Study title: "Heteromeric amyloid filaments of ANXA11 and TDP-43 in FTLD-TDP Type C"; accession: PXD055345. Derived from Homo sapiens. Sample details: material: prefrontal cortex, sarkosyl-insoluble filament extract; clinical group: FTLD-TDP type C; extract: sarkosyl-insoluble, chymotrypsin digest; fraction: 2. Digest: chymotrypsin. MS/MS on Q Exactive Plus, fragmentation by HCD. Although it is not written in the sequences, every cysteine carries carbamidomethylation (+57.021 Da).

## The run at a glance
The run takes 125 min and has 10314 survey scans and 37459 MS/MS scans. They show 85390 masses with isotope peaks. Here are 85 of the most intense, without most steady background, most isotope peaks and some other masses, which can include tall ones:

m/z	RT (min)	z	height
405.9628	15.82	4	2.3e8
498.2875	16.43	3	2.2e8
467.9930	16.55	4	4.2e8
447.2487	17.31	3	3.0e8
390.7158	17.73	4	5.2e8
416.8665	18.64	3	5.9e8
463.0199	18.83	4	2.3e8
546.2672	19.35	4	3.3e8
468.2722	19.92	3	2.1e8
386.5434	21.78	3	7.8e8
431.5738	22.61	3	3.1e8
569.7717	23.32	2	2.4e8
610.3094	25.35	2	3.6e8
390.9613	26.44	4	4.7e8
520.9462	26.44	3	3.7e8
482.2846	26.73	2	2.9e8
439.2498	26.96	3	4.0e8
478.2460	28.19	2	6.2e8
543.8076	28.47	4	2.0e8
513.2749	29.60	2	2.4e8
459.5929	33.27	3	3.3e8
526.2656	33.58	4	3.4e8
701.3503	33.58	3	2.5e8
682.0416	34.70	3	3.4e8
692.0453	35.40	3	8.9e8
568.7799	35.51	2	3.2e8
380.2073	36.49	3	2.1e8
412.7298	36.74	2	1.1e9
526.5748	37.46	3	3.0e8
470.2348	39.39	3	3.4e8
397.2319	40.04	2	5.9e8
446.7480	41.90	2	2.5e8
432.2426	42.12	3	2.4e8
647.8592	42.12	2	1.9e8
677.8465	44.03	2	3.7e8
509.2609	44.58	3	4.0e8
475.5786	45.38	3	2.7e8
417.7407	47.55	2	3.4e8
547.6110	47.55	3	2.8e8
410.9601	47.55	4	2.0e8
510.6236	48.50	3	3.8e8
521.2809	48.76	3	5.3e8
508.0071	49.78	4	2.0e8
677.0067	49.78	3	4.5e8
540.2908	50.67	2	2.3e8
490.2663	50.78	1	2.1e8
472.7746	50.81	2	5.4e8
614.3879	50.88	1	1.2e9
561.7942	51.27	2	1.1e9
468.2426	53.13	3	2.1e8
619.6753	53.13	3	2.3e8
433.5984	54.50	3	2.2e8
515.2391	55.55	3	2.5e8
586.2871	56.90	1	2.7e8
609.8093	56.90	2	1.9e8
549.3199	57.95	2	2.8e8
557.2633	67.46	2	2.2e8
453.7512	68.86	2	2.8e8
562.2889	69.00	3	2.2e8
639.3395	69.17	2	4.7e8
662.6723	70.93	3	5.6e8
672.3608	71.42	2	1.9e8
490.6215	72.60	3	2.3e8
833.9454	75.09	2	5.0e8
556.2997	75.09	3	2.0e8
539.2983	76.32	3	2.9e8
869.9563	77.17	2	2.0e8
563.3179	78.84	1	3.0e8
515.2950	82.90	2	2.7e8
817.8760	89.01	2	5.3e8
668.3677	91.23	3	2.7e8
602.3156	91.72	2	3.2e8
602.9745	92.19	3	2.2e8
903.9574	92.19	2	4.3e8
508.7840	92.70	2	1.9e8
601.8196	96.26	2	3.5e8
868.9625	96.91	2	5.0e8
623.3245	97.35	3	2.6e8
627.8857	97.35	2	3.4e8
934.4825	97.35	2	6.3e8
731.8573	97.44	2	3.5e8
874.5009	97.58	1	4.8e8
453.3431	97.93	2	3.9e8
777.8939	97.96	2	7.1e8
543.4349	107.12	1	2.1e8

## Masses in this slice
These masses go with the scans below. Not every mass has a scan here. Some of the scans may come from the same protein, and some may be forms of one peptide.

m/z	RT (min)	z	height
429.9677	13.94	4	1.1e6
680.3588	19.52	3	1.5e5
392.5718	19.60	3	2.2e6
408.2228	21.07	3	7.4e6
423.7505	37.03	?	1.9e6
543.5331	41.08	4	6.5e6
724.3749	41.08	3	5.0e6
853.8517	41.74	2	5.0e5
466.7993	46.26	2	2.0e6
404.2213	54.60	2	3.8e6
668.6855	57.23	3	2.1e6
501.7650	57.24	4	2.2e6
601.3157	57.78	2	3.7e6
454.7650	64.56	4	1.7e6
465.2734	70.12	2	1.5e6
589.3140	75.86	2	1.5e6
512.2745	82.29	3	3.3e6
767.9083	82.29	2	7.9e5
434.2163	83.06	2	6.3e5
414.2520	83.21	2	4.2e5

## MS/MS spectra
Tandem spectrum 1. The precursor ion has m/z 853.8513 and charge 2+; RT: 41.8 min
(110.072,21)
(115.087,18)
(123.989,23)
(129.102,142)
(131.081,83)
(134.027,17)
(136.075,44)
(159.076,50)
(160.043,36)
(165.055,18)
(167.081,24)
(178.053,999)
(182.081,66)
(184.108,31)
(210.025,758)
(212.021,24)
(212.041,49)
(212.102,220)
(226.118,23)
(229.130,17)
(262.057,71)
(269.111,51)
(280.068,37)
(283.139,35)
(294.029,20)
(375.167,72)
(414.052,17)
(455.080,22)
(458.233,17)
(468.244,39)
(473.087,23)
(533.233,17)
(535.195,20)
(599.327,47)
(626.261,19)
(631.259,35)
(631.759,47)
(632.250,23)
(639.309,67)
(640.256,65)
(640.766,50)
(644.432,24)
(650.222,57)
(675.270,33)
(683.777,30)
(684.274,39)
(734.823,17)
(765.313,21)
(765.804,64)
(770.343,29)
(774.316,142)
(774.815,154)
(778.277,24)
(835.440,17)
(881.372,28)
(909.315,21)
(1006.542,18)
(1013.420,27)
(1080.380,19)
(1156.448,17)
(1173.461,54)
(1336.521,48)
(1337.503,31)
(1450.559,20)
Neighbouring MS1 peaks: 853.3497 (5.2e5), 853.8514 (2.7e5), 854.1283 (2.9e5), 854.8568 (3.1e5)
Fragment annotation: 131.081 a2; 136.075 Y immonium; 159.076 b2; 182.081 y1; 269.111 y2; 283.139 int(APN); 375.167 int(PNY); 468.244 y4; 533.233 b5; 535.195 int(PNYC); 639.309 y6; 650.222 int(PNYCD); 675.270 b12-NH3^2+; 683.777 b12^2+; 684.274 b12^2+ M+1; 765.313 y13-H2O^2+; 765.804 y13-NH3^2+; 770.343 y7; 774.316 y13^2+; 774.815 y13^2+ M+1; 778.277 int(PNYCDQ); 881.372 y8-NH3; 1013.420 y9; 1156.448 y10-NH3; 1173.461 y10; 1336.521 y11; 1450.559 y12
Candidates:
#1 SAPNYCDQMGNKASY isolated at M+1 - 99%

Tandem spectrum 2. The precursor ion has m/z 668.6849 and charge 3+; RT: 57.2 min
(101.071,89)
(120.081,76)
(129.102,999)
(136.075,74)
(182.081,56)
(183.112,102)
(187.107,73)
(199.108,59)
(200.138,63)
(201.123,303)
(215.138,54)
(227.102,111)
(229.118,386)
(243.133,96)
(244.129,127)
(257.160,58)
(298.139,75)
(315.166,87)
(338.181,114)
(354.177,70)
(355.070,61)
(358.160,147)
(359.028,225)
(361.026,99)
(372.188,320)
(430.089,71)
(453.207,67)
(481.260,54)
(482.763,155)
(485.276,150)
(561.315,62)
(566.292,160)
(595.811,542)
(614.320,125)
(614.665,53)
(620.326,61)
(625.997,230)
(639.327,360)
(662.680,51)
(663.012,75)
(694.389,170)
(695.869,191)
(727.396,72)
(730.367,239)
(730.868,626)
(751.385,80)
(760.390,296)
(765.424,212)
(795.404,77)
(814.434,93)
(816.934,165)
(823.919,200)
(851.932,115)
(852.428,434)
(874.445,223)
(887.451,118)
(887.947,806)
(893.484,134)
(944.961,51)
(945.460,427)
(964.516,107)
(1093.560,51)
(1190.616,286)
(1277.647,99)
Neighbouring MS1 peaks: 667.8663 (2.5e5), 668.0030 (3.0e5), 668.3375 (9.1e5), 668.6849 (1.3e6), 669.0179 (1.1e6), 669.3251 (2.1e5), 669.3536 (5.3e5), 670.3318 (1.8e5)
Fragment annotation: 101.071 a2; 120.081 b3-H2O^2+; 136.075 Y immonium; 182.081 y1; 183.112 int(LS-H2O); 199.108 int(PE-CO); 200.138 int(AK); 201.123 int(LS); 215.138 int(IE-CO); 227.102 int(PE); 229.118 int(DI); 243.133 int(IE); 244.129 int(KD); 257.160 b3; 298.139 int(PEA); 315.166 int(AKD); 338.181 y2; 354.177 b4-H2O; 358.160 int(DIE); 372.188 b4; 453.207 y3; 482.763 y8^2+; 485.276 b5; 566.292 y4; 595.811 y10^2+; 614.320 b6; 625.997 y16^3+; 639.327 y11^2+; 662.680 p-H2O^3+; 663.012 p-NH3^3+; 694.389 y5; 695.869 y12^2+; 727.396 b7; 751.385 y13-H2O^2+; 760.390 y13^2+; 765.424 y6; 814.434 b8; 816.934 y14^2+; 874.445 y15^2+; 893.484 y7; 964.516 y8; 1093.560 y9; 1190.616 y10; 1277.647 y11
Candidates:
#1 GAKDIELSPEAQAKIDRY - 99%

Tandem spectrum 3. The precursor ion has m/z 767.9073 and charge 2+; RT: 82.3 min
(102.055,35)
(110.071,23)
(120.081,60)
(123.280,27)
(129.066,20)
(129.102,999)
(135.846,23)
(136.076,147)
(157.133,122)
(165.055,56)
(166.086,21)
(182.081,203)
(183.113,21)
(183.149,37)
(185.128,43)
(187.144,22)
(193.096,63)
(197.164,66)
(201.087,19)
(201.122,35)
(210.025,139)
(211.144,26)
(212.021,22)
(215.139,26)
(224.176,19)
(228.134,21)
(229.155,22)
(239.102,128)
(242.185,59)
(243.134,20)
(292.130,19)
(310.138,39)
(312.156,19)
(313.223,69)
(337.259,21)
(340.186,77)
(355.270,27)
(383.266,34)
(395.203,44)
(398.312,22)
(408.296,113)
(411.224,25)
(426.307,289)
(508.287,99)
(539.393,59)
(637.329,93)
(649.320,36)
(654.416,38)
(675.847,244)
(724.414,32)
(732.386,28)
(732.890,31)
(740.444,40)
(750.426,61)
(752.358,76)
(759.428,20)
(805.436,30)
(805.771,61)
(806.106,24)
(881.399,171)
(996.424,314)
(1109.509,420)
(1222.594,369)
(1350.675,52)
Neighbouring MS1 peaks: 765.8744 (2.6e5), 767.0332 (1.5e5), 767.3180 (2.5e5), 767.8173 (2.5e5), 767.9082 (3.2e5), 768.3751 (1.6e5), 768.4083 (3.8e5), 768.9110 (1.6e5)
Fragment annotation: 102.055 E immonium; 136.076 Y immonium; 157.133 a2; 182.081 y1; 185.128 b2; 215.139 int(EI-CO); 239.102 y2; 242.185 int(LK); 243.134 int(EI); 313.223 b3; 355.270 int(LKL); 395.203 y3; 398.312 a4; 408.296 b4-H2O; 426.307 b4; 508.287 y4; 539.393 b5; 637.329 y5; 654.416 b6; 675.847 y11^2+; 732.386 y12^2+; 732.890 y12^2+ M+1; 752.358 y6; 881.399 y7; 996.424 y8; 1109.509 y9; 1222.594 y10
Candidates:
#1 ALKLLDEDEIRGY - 99%

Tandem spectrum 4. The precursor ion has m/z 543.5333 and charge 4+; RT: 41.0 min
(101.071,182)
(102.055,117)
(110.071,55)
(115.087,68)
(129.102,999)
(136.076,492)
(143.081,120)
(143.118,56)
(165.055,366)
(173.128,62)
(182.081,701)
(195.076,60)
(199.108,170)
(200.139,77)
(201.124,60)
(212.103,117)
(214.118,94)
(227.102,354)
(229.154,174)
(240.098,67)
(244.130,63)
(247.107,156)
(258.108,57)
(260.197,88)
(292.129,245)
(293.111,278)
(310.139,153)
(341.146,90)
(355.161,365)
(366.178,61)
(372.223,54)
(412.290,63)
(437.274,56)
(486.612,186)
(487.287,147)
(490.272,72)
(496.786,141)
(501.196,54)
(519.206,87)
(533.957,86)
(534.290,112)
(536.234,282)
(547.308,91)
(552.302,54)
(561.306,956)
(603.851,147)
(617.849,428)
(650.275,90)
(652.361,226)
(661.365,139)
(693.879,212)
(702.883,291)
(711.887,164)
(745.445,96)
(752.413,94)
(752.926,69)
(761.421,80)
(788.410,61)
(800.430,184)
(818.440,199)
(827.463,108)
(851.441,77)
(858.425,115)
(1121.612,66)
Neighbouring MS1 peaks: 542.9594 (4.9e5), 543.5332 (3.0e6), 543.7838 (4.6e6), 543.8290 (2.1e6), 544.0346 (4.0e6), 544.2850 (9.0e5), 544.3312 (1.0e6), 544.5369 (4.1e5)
Fragment annotation: 101.071 Q immonium; 102.055 E immonium; 110.071 H immonium; 115.087 a2; 136.076 Y immonium; 143.081 b2; 173.128 int(TV-CO); 182.081 y1; 199.108 int(PE-CO); 200.139 int(AK); 201.124 int(TV); 212.103 int(NP); 214.118 int(VN); 227.102 int(PE); 240.098 int(EQ-H2O); 258.108 int(EQ); 292.129 y2-H2O; 293.111 y2-NH3; 310.139 y2; 341.146 int(NPE); 355.161 int(PEQ); 372.223 b4; 496.786 b11^2+; 519.206 y4-NH3; 536.234 y4; 552.302 b12-H2O^2+; 561.306 b12^2+; 617.849 b13^2+; 650.275 y5; 652.361 b14-H2O^2+; 661.365 b14^2+; 702.883 b15-H2O^2+; 711.887 b15^2+; 752.413 b16-H2O^2+; 761.421 b16^2+; 818.440 b17^2+; 1121.612 b12
Candidates:
#1 AAKTVKHGAGAEISTVNPEQY - 99%

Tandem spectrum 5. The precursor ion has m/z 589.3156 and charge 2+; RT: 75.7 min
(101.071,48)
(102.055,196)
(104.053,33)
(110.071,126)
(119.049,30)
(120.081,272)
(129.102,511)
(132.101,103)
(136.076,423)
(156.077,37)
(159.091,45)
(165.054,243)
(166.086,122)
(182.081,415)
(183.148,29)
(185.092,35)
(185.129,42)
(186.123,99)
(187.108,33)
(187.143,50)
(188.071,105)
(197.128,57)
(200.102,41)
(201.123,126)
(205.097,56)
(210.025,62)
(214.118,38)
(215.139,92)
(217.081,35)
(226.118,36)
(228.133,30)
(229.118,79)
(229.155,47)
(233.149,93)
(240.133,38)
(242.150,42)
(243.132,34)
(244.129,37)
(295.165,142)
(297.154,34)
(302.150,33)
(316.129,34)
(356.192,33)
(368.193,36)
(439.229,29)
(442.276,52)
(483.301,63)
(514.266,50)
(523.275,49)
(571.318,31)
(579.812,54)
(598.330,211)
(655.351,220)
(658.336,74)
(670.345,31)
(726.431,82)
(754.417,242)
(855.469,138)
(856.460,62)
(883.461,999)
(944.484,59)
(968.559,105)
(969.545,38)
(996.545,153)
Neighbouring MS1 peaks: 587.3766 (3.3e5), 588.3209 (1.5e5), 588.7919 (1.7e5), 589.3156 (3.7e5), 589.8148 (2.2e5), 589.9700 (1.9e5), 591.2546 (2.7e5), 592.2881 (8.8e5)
Fragment annotation: 102.055 E immonium; 136.076 Y immonium; 182.081 y1; 186.123 int(NV-CO); 201.123 int(VE-CO); 214.118 int(NV); 215.139 int(EI-CO); 228.133 int(LN); 229.118 int(VE); 243.132 int(EI); 295.165 y2; 483.301 b4; 523.275 y4; 598.330 b5; 655.351 b6; 754.417 b7; 855.469 a8; 883.461 b8; 996.545 b9
Candidates:
#1 RLNVDGVEIY - 99%

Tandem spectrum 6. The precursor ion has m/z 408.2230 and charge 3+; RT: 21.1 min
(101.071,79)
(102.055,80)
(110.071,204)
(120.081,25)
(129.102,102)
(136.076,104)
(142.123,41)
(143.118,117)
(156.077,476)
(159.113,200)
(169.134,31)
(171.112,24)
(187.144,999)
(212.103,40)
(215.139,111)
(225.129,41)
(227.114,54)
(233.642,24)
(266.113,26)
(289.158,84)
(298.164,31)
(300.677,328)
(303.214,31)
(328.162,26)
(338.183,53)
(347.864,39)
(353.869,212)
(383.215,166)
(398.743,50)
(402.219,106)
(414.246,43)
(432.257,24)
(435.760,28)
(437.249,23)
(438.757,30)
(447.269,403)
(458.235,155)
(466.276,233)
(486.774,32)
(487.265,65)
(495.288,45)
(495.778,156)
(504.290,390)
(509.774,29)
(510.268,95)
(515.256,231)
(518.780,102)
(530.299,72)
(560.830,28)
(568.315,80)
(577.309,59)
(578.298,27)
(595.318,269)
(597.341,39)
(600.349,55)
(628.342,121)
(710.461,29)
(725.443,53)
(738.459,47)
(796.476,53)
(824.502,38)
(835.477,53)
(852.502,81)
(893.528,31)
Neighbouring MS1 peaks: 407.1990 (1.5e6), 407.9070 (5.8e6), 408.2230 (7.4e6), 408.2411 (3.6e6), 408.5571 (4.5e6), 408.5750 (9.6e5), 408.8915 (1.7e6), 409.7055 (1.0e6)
Fragment annotation: 102.055 E immonium; 136.076 Y immonium; 159.113 a2; 225.129 y3-NH3^2+; 233.642 y3^2+; 289.158 y4-H2O^2+; 298.164 y4^2+; 338.183 y2; 383.215 y6^2+; 402.219 p-H2O^3+; 414.246 int(EKR); 458.235 b4; 466.276 y3; 487.265 a5; 509.774 y8-H2O^2+; 510.268 y8-NH3^2+; 515.256 b5; 518.780 y8^2+; 568.315 y9^2+; 577.309 y4-H2O; 578.298 y4-NH3; 595.318 y4; 600.349 a6; 628.342 b6
Candidates:
#1 SVRDGLEKRY - 99%

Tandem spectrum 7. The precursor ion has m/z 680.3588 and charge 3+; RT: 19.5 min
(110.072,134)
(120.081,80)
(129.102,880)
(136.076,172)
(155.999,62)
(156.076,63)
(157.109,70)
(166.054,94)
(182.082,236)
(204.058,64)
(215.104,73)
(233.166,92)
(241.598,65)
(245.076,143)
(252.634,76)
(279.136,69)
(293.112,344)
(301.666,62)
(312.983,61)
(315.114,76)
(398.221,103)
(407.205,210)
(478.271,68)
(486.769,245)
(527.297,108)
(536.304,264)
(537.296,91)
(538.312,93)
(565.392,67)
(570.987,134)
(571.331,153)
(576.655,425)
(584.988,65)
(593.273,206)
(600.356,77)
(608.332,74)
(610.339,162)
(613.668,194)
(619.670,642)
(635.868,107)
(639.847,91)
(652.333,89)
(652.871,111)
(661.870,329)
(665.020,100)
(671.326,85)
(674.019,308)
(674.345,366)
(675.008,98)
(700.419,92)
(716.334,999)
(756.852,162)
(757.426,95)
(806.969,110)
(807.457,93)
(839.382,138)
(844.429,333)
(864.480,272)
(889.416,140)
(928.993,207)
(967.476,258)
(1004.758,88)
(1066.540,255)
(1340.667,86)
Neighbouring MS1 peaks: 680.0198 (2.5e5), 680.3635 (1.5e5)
Fragment annotation: -
Candidates: no confident match

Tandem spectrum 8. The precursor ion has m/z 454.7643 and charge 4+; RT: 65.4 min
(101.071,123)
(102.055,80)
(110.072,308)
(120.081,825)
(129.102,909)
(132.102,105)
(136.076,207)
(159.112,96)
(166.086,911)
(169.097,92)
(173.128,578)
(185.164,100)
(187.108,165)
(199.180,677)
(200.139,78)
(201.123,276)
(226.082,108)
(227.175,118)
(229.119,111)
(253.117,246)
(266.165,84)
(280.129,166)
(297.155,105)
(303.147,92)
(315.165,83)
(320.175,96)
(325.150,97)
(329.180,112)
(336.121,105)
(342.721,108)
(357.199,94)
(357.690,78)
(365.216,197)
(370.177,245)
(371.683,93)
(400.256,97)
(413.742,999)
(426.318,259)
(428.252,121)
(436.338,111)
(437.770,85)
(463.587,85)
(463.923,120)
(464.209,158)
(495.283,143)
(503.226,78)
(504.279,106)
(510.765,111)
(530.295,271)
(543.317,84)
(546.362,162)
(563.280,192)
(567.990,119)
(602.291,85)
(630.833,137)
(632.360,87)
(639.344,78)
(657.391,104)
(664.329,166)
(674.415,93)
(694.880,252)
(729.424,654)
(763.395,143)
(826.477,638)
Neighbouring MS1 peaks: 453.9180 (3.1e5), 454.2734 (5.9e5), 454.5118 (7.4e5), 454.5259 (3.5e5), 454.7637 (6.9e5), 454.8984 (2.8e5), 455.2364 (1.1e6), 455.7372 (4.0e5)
Fragment annotation: -
Candidates: none found

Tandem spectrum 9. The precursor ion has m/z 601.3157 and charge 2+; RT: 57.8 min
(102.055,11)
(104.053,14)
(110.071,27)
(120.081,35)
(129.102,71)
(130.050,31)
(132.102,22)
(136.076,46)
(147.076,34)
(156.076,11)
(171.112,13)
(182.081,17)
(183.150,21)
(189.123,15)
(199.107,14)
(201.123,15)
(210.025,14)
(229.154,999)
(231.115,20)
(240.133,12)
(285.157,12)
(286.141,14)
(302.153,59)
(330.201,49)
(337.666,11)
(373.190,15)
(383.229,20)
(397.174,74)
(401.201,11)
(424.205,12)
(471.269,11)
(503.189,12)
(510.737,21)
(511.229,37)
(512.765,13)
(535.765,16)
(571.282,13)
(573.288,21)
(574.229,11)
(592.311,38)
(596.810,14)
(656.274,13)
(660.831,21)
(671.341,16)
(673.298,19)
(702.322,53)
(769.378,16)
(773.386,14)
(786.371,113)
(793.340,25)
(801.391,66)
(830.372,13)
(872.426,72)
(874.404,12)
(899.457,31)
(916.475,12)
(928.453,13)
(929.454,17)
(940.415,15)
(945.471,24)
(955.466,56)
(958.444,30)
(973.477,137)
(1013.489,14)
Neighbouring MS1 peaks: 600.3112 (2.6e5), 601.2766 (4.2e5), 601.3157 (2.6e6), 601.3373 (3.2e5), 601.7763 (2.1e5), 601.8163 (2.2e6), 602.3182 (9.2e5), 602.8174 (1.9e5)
Fragment annotation: 102.055 E immonium; 104.053 M immonium; 132.102 y1; 171.112 int(VA); 199.107 int(TP); 229.154 y2; 231.115 int(MV); 240.133 b3-NH3; 286.141 b6^2+; 302.153 int(MVA); 330.201 y3; 383.229 y4-H2O; 401.201 b8^2+; 535.765 b11^2+; 571.282 b6; 592.311 p-H2O^2+; 702.322 b7; 801.391 b8; 872.426 b9; 945.471 y9; 955.466 b10-H2O; 973.477 b10
Candidates:
#1 KAGAENMVATPL - 99%

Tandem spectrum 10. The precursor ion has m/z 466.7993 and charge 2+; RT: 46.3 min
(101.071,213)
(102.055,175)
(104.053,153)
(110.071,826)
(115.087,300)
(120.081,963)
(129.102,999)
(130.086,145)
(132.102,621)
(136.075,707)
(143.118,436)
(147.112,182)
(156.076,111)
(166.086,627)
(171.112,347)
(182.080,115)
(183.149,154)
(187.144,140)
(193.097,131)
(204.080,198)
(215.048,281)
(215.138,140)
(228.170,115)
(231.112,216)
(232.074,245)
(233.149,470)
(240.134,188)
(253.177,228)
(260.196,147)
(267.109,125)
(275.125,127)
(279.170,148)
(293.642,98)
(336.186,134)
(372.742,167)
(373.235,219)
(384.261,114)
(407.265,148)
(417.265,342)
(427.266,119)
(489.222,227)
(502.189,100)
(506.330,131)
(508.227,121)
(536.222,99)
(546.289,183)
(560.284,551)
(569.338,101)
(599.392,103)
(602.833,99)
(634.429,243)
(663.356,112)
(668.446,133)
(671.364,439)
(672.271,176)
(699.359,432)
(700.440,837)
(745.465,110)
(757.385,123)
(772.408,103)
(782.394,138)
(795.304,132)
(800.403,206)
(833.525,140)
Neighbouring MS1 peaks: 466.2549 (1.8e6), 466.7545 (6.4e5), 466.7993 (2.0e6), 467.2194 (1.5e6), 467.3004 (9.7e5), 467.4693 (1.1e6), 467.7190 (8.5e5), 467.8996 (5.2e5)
Fragment annotation: 101.071 Q immonium; 120.081 F immonium; 143.118 a2; 166.086 y1; 171.112 b2; 279.170 y2; 373.235 y6-NH3^2+; 384.261 b7^2+; 407.265 y3; 417.265 y7^2+; 427.266 b4; 506.330 y4; 634.429 y5; 745.465 y6-NH3; 833.525 y7
Candidates:
#1 VAQKVKLF - 99%

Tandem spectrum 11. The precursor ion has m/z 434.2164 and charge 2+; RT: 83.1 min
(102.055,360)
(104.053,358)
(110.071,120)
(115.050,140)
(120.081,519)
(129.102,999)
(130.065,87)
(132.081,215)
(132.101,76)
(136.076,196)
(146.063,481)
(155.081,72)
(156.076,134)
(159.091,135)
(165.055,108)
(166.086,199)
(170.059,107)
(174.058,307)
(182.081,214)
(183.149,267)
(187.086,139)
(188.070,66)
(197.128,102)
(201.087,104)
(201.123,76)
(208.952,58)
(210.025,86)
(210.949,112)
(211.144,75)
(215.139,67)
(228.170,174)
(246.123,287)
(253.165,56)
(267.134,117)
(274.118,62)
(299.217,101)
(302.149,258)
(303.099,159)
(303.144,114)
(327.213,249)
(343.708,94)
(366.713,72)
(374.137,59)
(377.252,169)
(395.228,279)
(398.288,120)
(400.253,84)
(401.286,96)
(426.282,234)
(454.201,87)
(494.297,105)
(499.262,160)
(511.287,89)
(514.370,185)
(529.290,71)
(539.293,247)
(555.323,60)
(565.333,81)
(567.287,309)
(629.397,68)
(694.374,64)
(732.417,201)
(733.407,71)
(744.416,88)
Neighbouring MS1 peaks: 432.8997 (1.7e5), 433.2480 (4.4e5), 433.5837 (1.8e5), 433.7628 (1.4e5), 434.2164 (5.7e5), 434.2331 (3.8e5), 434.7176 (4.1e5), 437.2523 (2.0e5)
Fragment annotation: 102.055 E immonium; 104.053 M immonium; 120.081 F immonium; 146.063 a1; 166.086 y1; 174.058 b1; 267.134 y2; 303.099 b2; 374.137 b3; 395.228 y3; 400.253 int(AVKT); 494.297 y4; 565.333 y5; 694.374 y6
Candidates:
#1 [Acetyl]-MEAVKTF - 99%

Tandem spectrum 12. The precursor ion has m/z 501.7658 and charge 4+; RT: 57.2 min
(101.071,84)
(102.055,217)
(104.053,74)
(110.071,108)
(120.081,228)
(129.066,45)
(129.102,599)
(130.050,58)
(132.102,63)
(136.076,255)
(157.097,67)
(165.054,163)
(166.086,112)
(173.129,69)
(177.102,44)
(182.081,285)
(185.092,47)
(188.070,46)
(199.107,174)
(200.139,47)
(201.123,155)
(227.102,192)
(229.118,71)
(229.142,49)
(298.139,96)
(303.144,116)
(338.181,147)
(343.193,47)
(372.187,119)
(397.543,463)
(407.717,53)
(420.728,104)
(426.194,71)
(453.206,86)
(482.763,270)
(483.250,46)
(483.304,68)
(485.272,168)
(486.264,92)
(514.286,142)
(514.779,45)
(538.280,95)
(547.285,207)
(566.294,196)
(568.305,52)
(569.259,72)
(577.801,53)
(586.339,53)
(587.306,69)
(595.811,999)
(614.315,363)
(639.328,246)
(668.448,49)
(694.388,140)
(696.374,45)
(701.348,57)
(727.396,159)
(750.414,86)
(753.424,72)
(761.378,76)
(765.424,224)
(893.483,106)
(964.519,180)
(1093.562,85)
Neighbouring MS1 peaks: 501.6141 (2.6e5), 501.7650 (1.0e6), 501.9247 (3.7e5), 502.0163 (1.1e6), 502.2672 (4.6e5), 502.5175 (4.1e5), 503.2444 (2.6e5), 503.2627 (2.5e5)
The same neutral mass as scan 2, at another charge and at about the same time. Shared peaks include scan 2's y5, y6, y7, y8, y8^2+, y9, y10^2+ and y11^2+.
Fragment annotation: 101.071 a2; 102.055 E immonium; 120.081 b3-H2O^2+; 129.066 b2; 136.076 Y immonium; 157.097 int(SP-CO); 173.129 int(LS-CO); 182.081 y1; 185.092 int(SP); 199.107 int(PE-CO); 200.139 int(AK); 201.123 int(LS); 227.102 int(PE); 229.118 int(DI); 298.139 int(PEA); 338.181 y2; 372.187 b4; 397.543 y10^3+; 407.717 b8^2+; 426.194 int(PEAQ); 453.206 y3; 482.763 y8^2+; 485.272 b5; 538.280 y9-H2O^2+; 547.285 y9^2+; 566.294 y4; 595.811 y10^2+; 614.315 b6; 639.328 y11^2+; 694.388 y5; 727.396 b7; 765.424 y6; 893.483 y7; 964.519 y8; 1093.562 y9
Candidates:
#1 GAKDIELSPEAQAKIDRY - 99%

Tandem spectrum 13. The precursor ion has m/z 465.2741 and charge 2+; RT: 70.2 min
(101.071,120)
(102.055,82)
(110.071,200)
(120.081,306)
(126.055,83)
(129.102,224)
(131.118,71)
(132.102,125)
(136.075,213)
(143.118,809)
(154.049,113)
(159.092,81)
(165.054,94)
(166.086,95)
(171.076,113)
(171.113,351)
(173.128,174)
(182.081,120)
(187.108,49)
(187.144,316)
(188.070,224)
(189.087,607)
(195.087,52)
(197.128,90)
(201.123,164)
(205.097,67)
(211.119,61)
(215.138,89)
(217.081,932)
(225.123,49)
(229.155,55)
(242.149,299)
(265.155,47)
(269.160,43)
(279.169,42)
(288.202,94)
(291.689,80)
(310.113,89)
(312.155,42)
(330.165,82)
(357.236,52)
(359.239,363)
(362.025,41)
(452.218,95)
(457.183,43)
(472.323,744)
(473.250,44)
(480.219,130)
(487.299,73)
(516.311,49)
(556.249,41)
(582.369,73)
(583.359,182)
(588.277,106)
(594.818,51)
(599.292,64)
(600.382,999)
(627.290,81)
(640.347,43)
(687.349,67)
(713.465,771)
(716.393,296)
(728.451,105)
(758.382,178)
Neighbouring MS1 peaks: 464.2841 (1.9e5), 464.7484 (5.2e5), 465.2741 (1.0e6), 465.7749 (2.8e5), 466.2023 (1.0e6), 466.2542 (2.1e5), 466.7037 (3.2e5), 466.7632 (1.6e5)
Fragment annotation: 101.071 Q immonium; 102.055 E immonium; 132.102 y1; 189.087 a2; 217.081 b2; 242.149 int(IQ); 288.202 y2; 312.155 b3-H2O; 330.165 b3; 357.236 y6^2+; 359.239 y3; 472.323 y4; 583.359 y5-NH3; 600.382 y5; 713.465 y6
Candidates:
#1 SEIQLARL - 99%

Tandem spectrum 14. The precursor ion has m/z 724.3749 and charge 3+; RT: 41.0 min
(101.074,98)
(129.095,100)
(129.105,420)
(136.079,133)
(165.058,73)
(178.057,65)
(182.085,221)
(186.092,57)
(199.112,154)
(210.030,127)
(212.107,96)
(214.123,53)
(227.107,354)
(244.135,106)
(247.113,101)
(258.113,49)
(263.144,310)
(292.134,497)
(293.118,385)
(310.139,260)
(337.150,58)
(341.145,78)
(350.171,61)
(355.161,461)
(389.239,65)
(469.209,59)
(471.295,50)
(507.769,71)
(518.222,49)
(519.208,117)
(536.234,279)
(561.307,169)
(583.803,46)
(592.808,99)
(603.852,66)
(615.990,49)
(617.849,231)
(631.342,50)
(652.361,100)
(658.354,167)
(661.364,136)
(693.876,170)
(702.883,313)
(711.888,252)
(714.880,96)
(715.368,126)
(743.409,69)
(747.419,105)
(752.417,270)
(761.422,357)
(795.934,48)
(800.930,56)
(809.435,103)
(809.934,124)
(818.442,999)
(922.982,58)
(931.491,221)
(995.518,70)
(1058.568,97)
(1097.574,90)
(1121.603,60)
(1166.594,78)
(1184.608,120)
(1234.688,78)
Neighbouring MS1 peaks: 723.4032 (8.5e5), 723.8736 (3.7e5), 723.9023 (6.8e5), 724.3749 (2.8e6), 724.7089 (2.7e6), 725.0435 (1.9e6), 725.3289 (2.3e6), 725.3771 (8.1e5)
Same neutral mass as scan 4, in a different charge state and at about the same time. Shared peaks include scan 4's b12^2+, b13^2+, b14^2+, b15^2+, b16^2+, b17^2+, y2 and y4.
Fragment annotation: 310.139 y2; 337.150 int(PEQ-H2O); 341.145 int(NPE); 355.161 int(PEQ); 471.295 b5; 518.222 y4-H2O; 519.208 y4-NH3; 536.234 y4; 561.307 b12^2+; 617.849 b13^2+; 652.361 b14-H2O^2+; 661.364 b14^2+; 702.883 b15-H2O^2+; 711.888 b15^2+; 752.417 b16-H2O^2+; 761.422 b16^2+; 809.435 b17-H2O^2+; 809.934 b17-NH3^2+; 818.442 b17^2+; 922.982 b19-NH3^2+; 931.491 b19^2+; 995.518 b20^2+; 1121.603 b12; 1234.688 b13
Candidates:
#1 AAKTVKHGAGAEISTVNPEQY - 90%

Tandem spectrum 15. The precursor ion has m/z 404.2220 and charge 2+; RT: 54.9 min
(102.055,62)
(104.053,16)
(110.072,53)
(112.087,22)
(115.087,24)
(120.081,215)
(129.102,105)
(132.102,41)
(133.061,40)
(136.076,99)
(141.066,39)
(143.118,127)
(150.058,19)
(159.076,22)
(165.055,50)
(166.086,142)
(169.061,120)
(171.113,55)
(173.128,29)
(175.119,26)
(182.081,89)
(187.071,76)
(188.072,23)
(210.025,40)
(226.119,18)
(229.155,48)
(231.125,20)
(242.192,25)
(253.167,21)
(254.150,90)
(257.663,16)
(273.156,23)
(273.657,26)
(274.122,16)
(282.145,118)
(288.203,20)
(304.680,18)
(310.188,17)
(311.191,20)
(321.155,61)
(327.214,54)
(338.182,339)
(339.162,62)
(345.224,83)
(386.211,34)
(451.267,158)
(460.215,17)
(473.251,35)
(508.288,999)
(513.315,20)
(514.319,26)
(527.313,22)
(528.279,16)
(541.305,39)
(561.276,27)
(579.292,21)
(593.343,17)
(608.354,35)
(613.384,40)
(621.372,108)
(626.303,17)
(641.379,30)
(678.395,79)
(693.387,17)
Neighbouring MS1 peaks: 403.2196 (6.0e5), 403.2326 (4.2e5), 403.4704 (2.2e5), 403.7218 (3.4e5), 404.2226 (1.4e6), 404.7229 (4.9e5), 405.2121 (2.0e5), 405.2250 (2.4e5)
Fragment annotation: 102.055 a1; 112.087 R-NH3 immonium; 136.076 Y immonium; 143.118 int(GL-CO); 159.076 a2; 169.061 b2-H2O; 171.113 int(GL); 182.081 y1; 187.071 b2; 282.145 b3-H2O; 304.680 b6-H2O^2+; 311.191 y5^2+; 321.155 y2-NH3; 327.214 int(GIR); 338.182 y2; 451.267 y3; 508.288 y4; 608.354 b6-H2O; 621.372 y5; 678.395 y6
Candidates:
#1 EGLGIRY - 99%

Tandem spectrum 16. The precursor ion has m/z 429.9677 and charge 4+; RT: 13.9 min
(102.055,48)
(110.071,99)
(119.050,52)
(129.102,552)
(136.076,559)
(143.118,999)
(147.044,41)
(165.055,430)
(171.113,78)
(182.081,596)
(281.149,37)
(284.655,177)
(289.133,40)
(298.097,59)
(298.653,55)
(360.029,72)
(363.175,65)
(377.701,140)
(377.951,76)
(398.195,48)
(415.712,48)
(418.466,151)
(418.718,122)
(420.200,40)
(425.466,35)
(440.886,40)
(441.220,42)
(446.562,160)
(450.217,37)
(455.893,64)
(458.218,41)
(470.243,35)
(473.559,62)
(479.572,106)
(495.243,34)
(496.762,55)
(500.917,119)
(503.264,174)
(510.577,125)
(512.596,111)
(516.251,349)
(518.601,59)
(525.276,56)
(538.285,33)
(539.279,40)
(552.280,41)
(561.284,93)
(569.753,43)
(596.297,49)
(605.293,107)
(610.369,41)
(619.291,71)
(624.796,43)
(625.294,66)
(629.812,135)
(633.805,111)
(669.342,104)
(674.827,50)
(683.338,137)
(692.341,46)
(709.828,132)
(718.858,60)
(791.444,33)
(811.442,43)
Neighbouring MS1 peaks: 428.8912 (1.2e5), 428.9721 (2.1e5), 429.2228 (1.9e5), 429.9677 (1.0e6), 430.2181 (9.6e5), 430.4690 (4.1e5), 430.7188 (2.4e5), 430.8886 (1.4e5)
Fragment annotation: 102.055 E immonium; 110.071 H immonium; 136.076 Y immonium; 143.118 a2; 171.113 b2; 182.081 y1; 281.149 y2; 289.133 int(KC); 298.097 int(CH); 298.653 b5^2+; 363.175 b6^2+; 415.712 y13^4+; 420.200 b7^2+; 425.466 p-H2O^4+; 473.559 y11^3+; 479.572 b12^3+; 496.762 y8^2+; 512.596 b13^3+; 516.251 y12^3+; 538.285 y4; 539.279 int(IKCH); 552.280 y9-H2O^2+; 561.284 y9^2+; 596.297 b5; 610.369 int(PRKEV); 629.812 y10^2+; 709.828 y11^2+; 718.858 b12^2+; 791.444 y6
Candidates:
#1 GIKCHENSPRKEVY - 99%

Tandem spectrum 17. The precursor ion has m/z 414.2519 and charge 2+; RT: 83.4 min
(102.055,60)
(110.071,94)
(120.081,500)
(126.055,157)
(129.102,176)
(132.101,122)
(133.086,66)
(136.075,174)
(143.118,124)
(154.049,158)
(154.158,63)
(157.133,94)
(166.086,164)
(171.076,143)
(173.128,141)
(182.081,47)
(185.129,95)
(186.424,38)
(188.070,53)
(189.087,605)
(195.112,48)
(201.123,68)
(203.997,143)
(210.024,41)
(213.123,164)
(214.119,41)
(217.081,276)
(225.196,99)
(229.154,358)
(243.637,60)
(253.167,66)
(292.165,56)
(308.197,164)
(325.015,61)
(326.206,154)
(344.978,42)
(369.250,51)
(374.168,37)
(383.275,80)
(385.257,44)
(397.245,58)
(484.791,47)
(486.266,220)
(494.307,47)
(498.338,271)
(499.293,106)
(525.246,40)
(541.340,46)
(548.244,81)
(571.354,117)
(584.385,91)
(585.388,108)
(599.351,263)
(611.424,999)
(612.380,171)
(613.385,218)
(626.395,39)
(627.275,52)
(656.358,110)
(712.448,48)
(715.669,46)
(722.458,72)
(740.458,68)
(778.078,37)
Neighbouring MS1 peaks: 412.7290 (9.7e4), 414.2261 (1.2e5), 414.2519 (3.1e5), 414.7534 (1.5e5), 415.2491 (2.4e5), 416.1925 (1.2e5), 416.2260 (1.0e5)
Fragment annotation: 102.055 E immonium; 132.101 y1; 189.087 a2; 217.081 b2; 229.154 y2; 243.637 b4^2+; 383.275 int(IRL); 486.266 b4; 498.338 y4; 571.354 a5; 599.351 b5; 611.424 y5; 722.458 y6-H2O; 740.458 y6
Candidates:
#1 SEIRLPL - 99%

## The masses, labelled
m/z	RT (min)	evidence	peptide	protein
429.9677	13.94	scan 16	GIKCHENSPRKEVY	PIP4K2A
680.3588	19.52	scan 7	unknown	-
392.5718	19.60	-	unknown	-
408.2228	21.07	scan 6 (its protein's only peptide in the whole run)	SVRDGLEKRY	ACER3 (rests on one peptide)
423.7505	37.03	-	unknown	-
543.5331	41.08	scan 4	AAKTVKHGAGAEISTVNPEQY	PIP4K2A (or a close relative)
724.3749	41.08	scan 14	AAKTVKHGAGAEISTVNPEQY	PIP4K2A (or a close relative)
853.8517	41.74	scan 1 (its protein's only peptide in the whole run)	SAPNYCDQMGNKASY isolated at M+1	PPP5C (rests on one peptide)
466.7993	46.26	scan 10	VAQKVKLF	PIP4K2A
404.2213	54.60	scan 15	EGLGIRY	DUSP26
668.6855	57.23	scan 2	GAKDIELSPEAQAKIDRY	MTHFD1L
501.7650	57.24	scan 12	GAKDIELSPEAQAKIDRY	MTHFD1L
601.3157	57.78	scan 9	KAGAENMVATPL	ANLN
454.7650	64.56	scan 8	unknown	-
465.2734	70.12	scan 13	SEIQLARL	MTHFD1L
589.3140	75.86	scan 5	RLNVDGVEIY	PIP4K2A
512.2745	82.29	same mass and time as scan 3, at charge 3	ALKLLDEDEIRGY	HTATSF1
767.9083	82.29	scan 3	ALKLLDEDEIRGY	HTATSF1
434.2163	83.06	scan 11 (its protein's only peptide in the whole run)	[Acetyl]-MEAVKTF	SCAF8 (rests on one peptide)
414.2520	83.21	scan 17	SEIRLPL	ANLN

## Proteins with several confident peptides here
- Scans 2, 12 and 13: 2 peptides of Monofunctional C1-tetrahydrofolate synthase, mitochondrial (MTHFD1L, Q6UB35). These scans cover residues 533-540 and 878-895 of its 978 residues.
- Scans 4, 5, 10, 14 and 16: 4 peptides of Phosphatidylinositol 5-phosphate 4-kinase type-2 alpha (PIP4K2A, P48426). These scans cover residues 24-31, 183-192, 340-353 and 373-393 of its 406 residues. 1 of the peptides could also come from a close relative.
- Scans 9 and 17: 2 peptides of Anillin (ANLN, Q9NQW6). These scans cover residues 807-813 and 837-848 of its 1124 residues.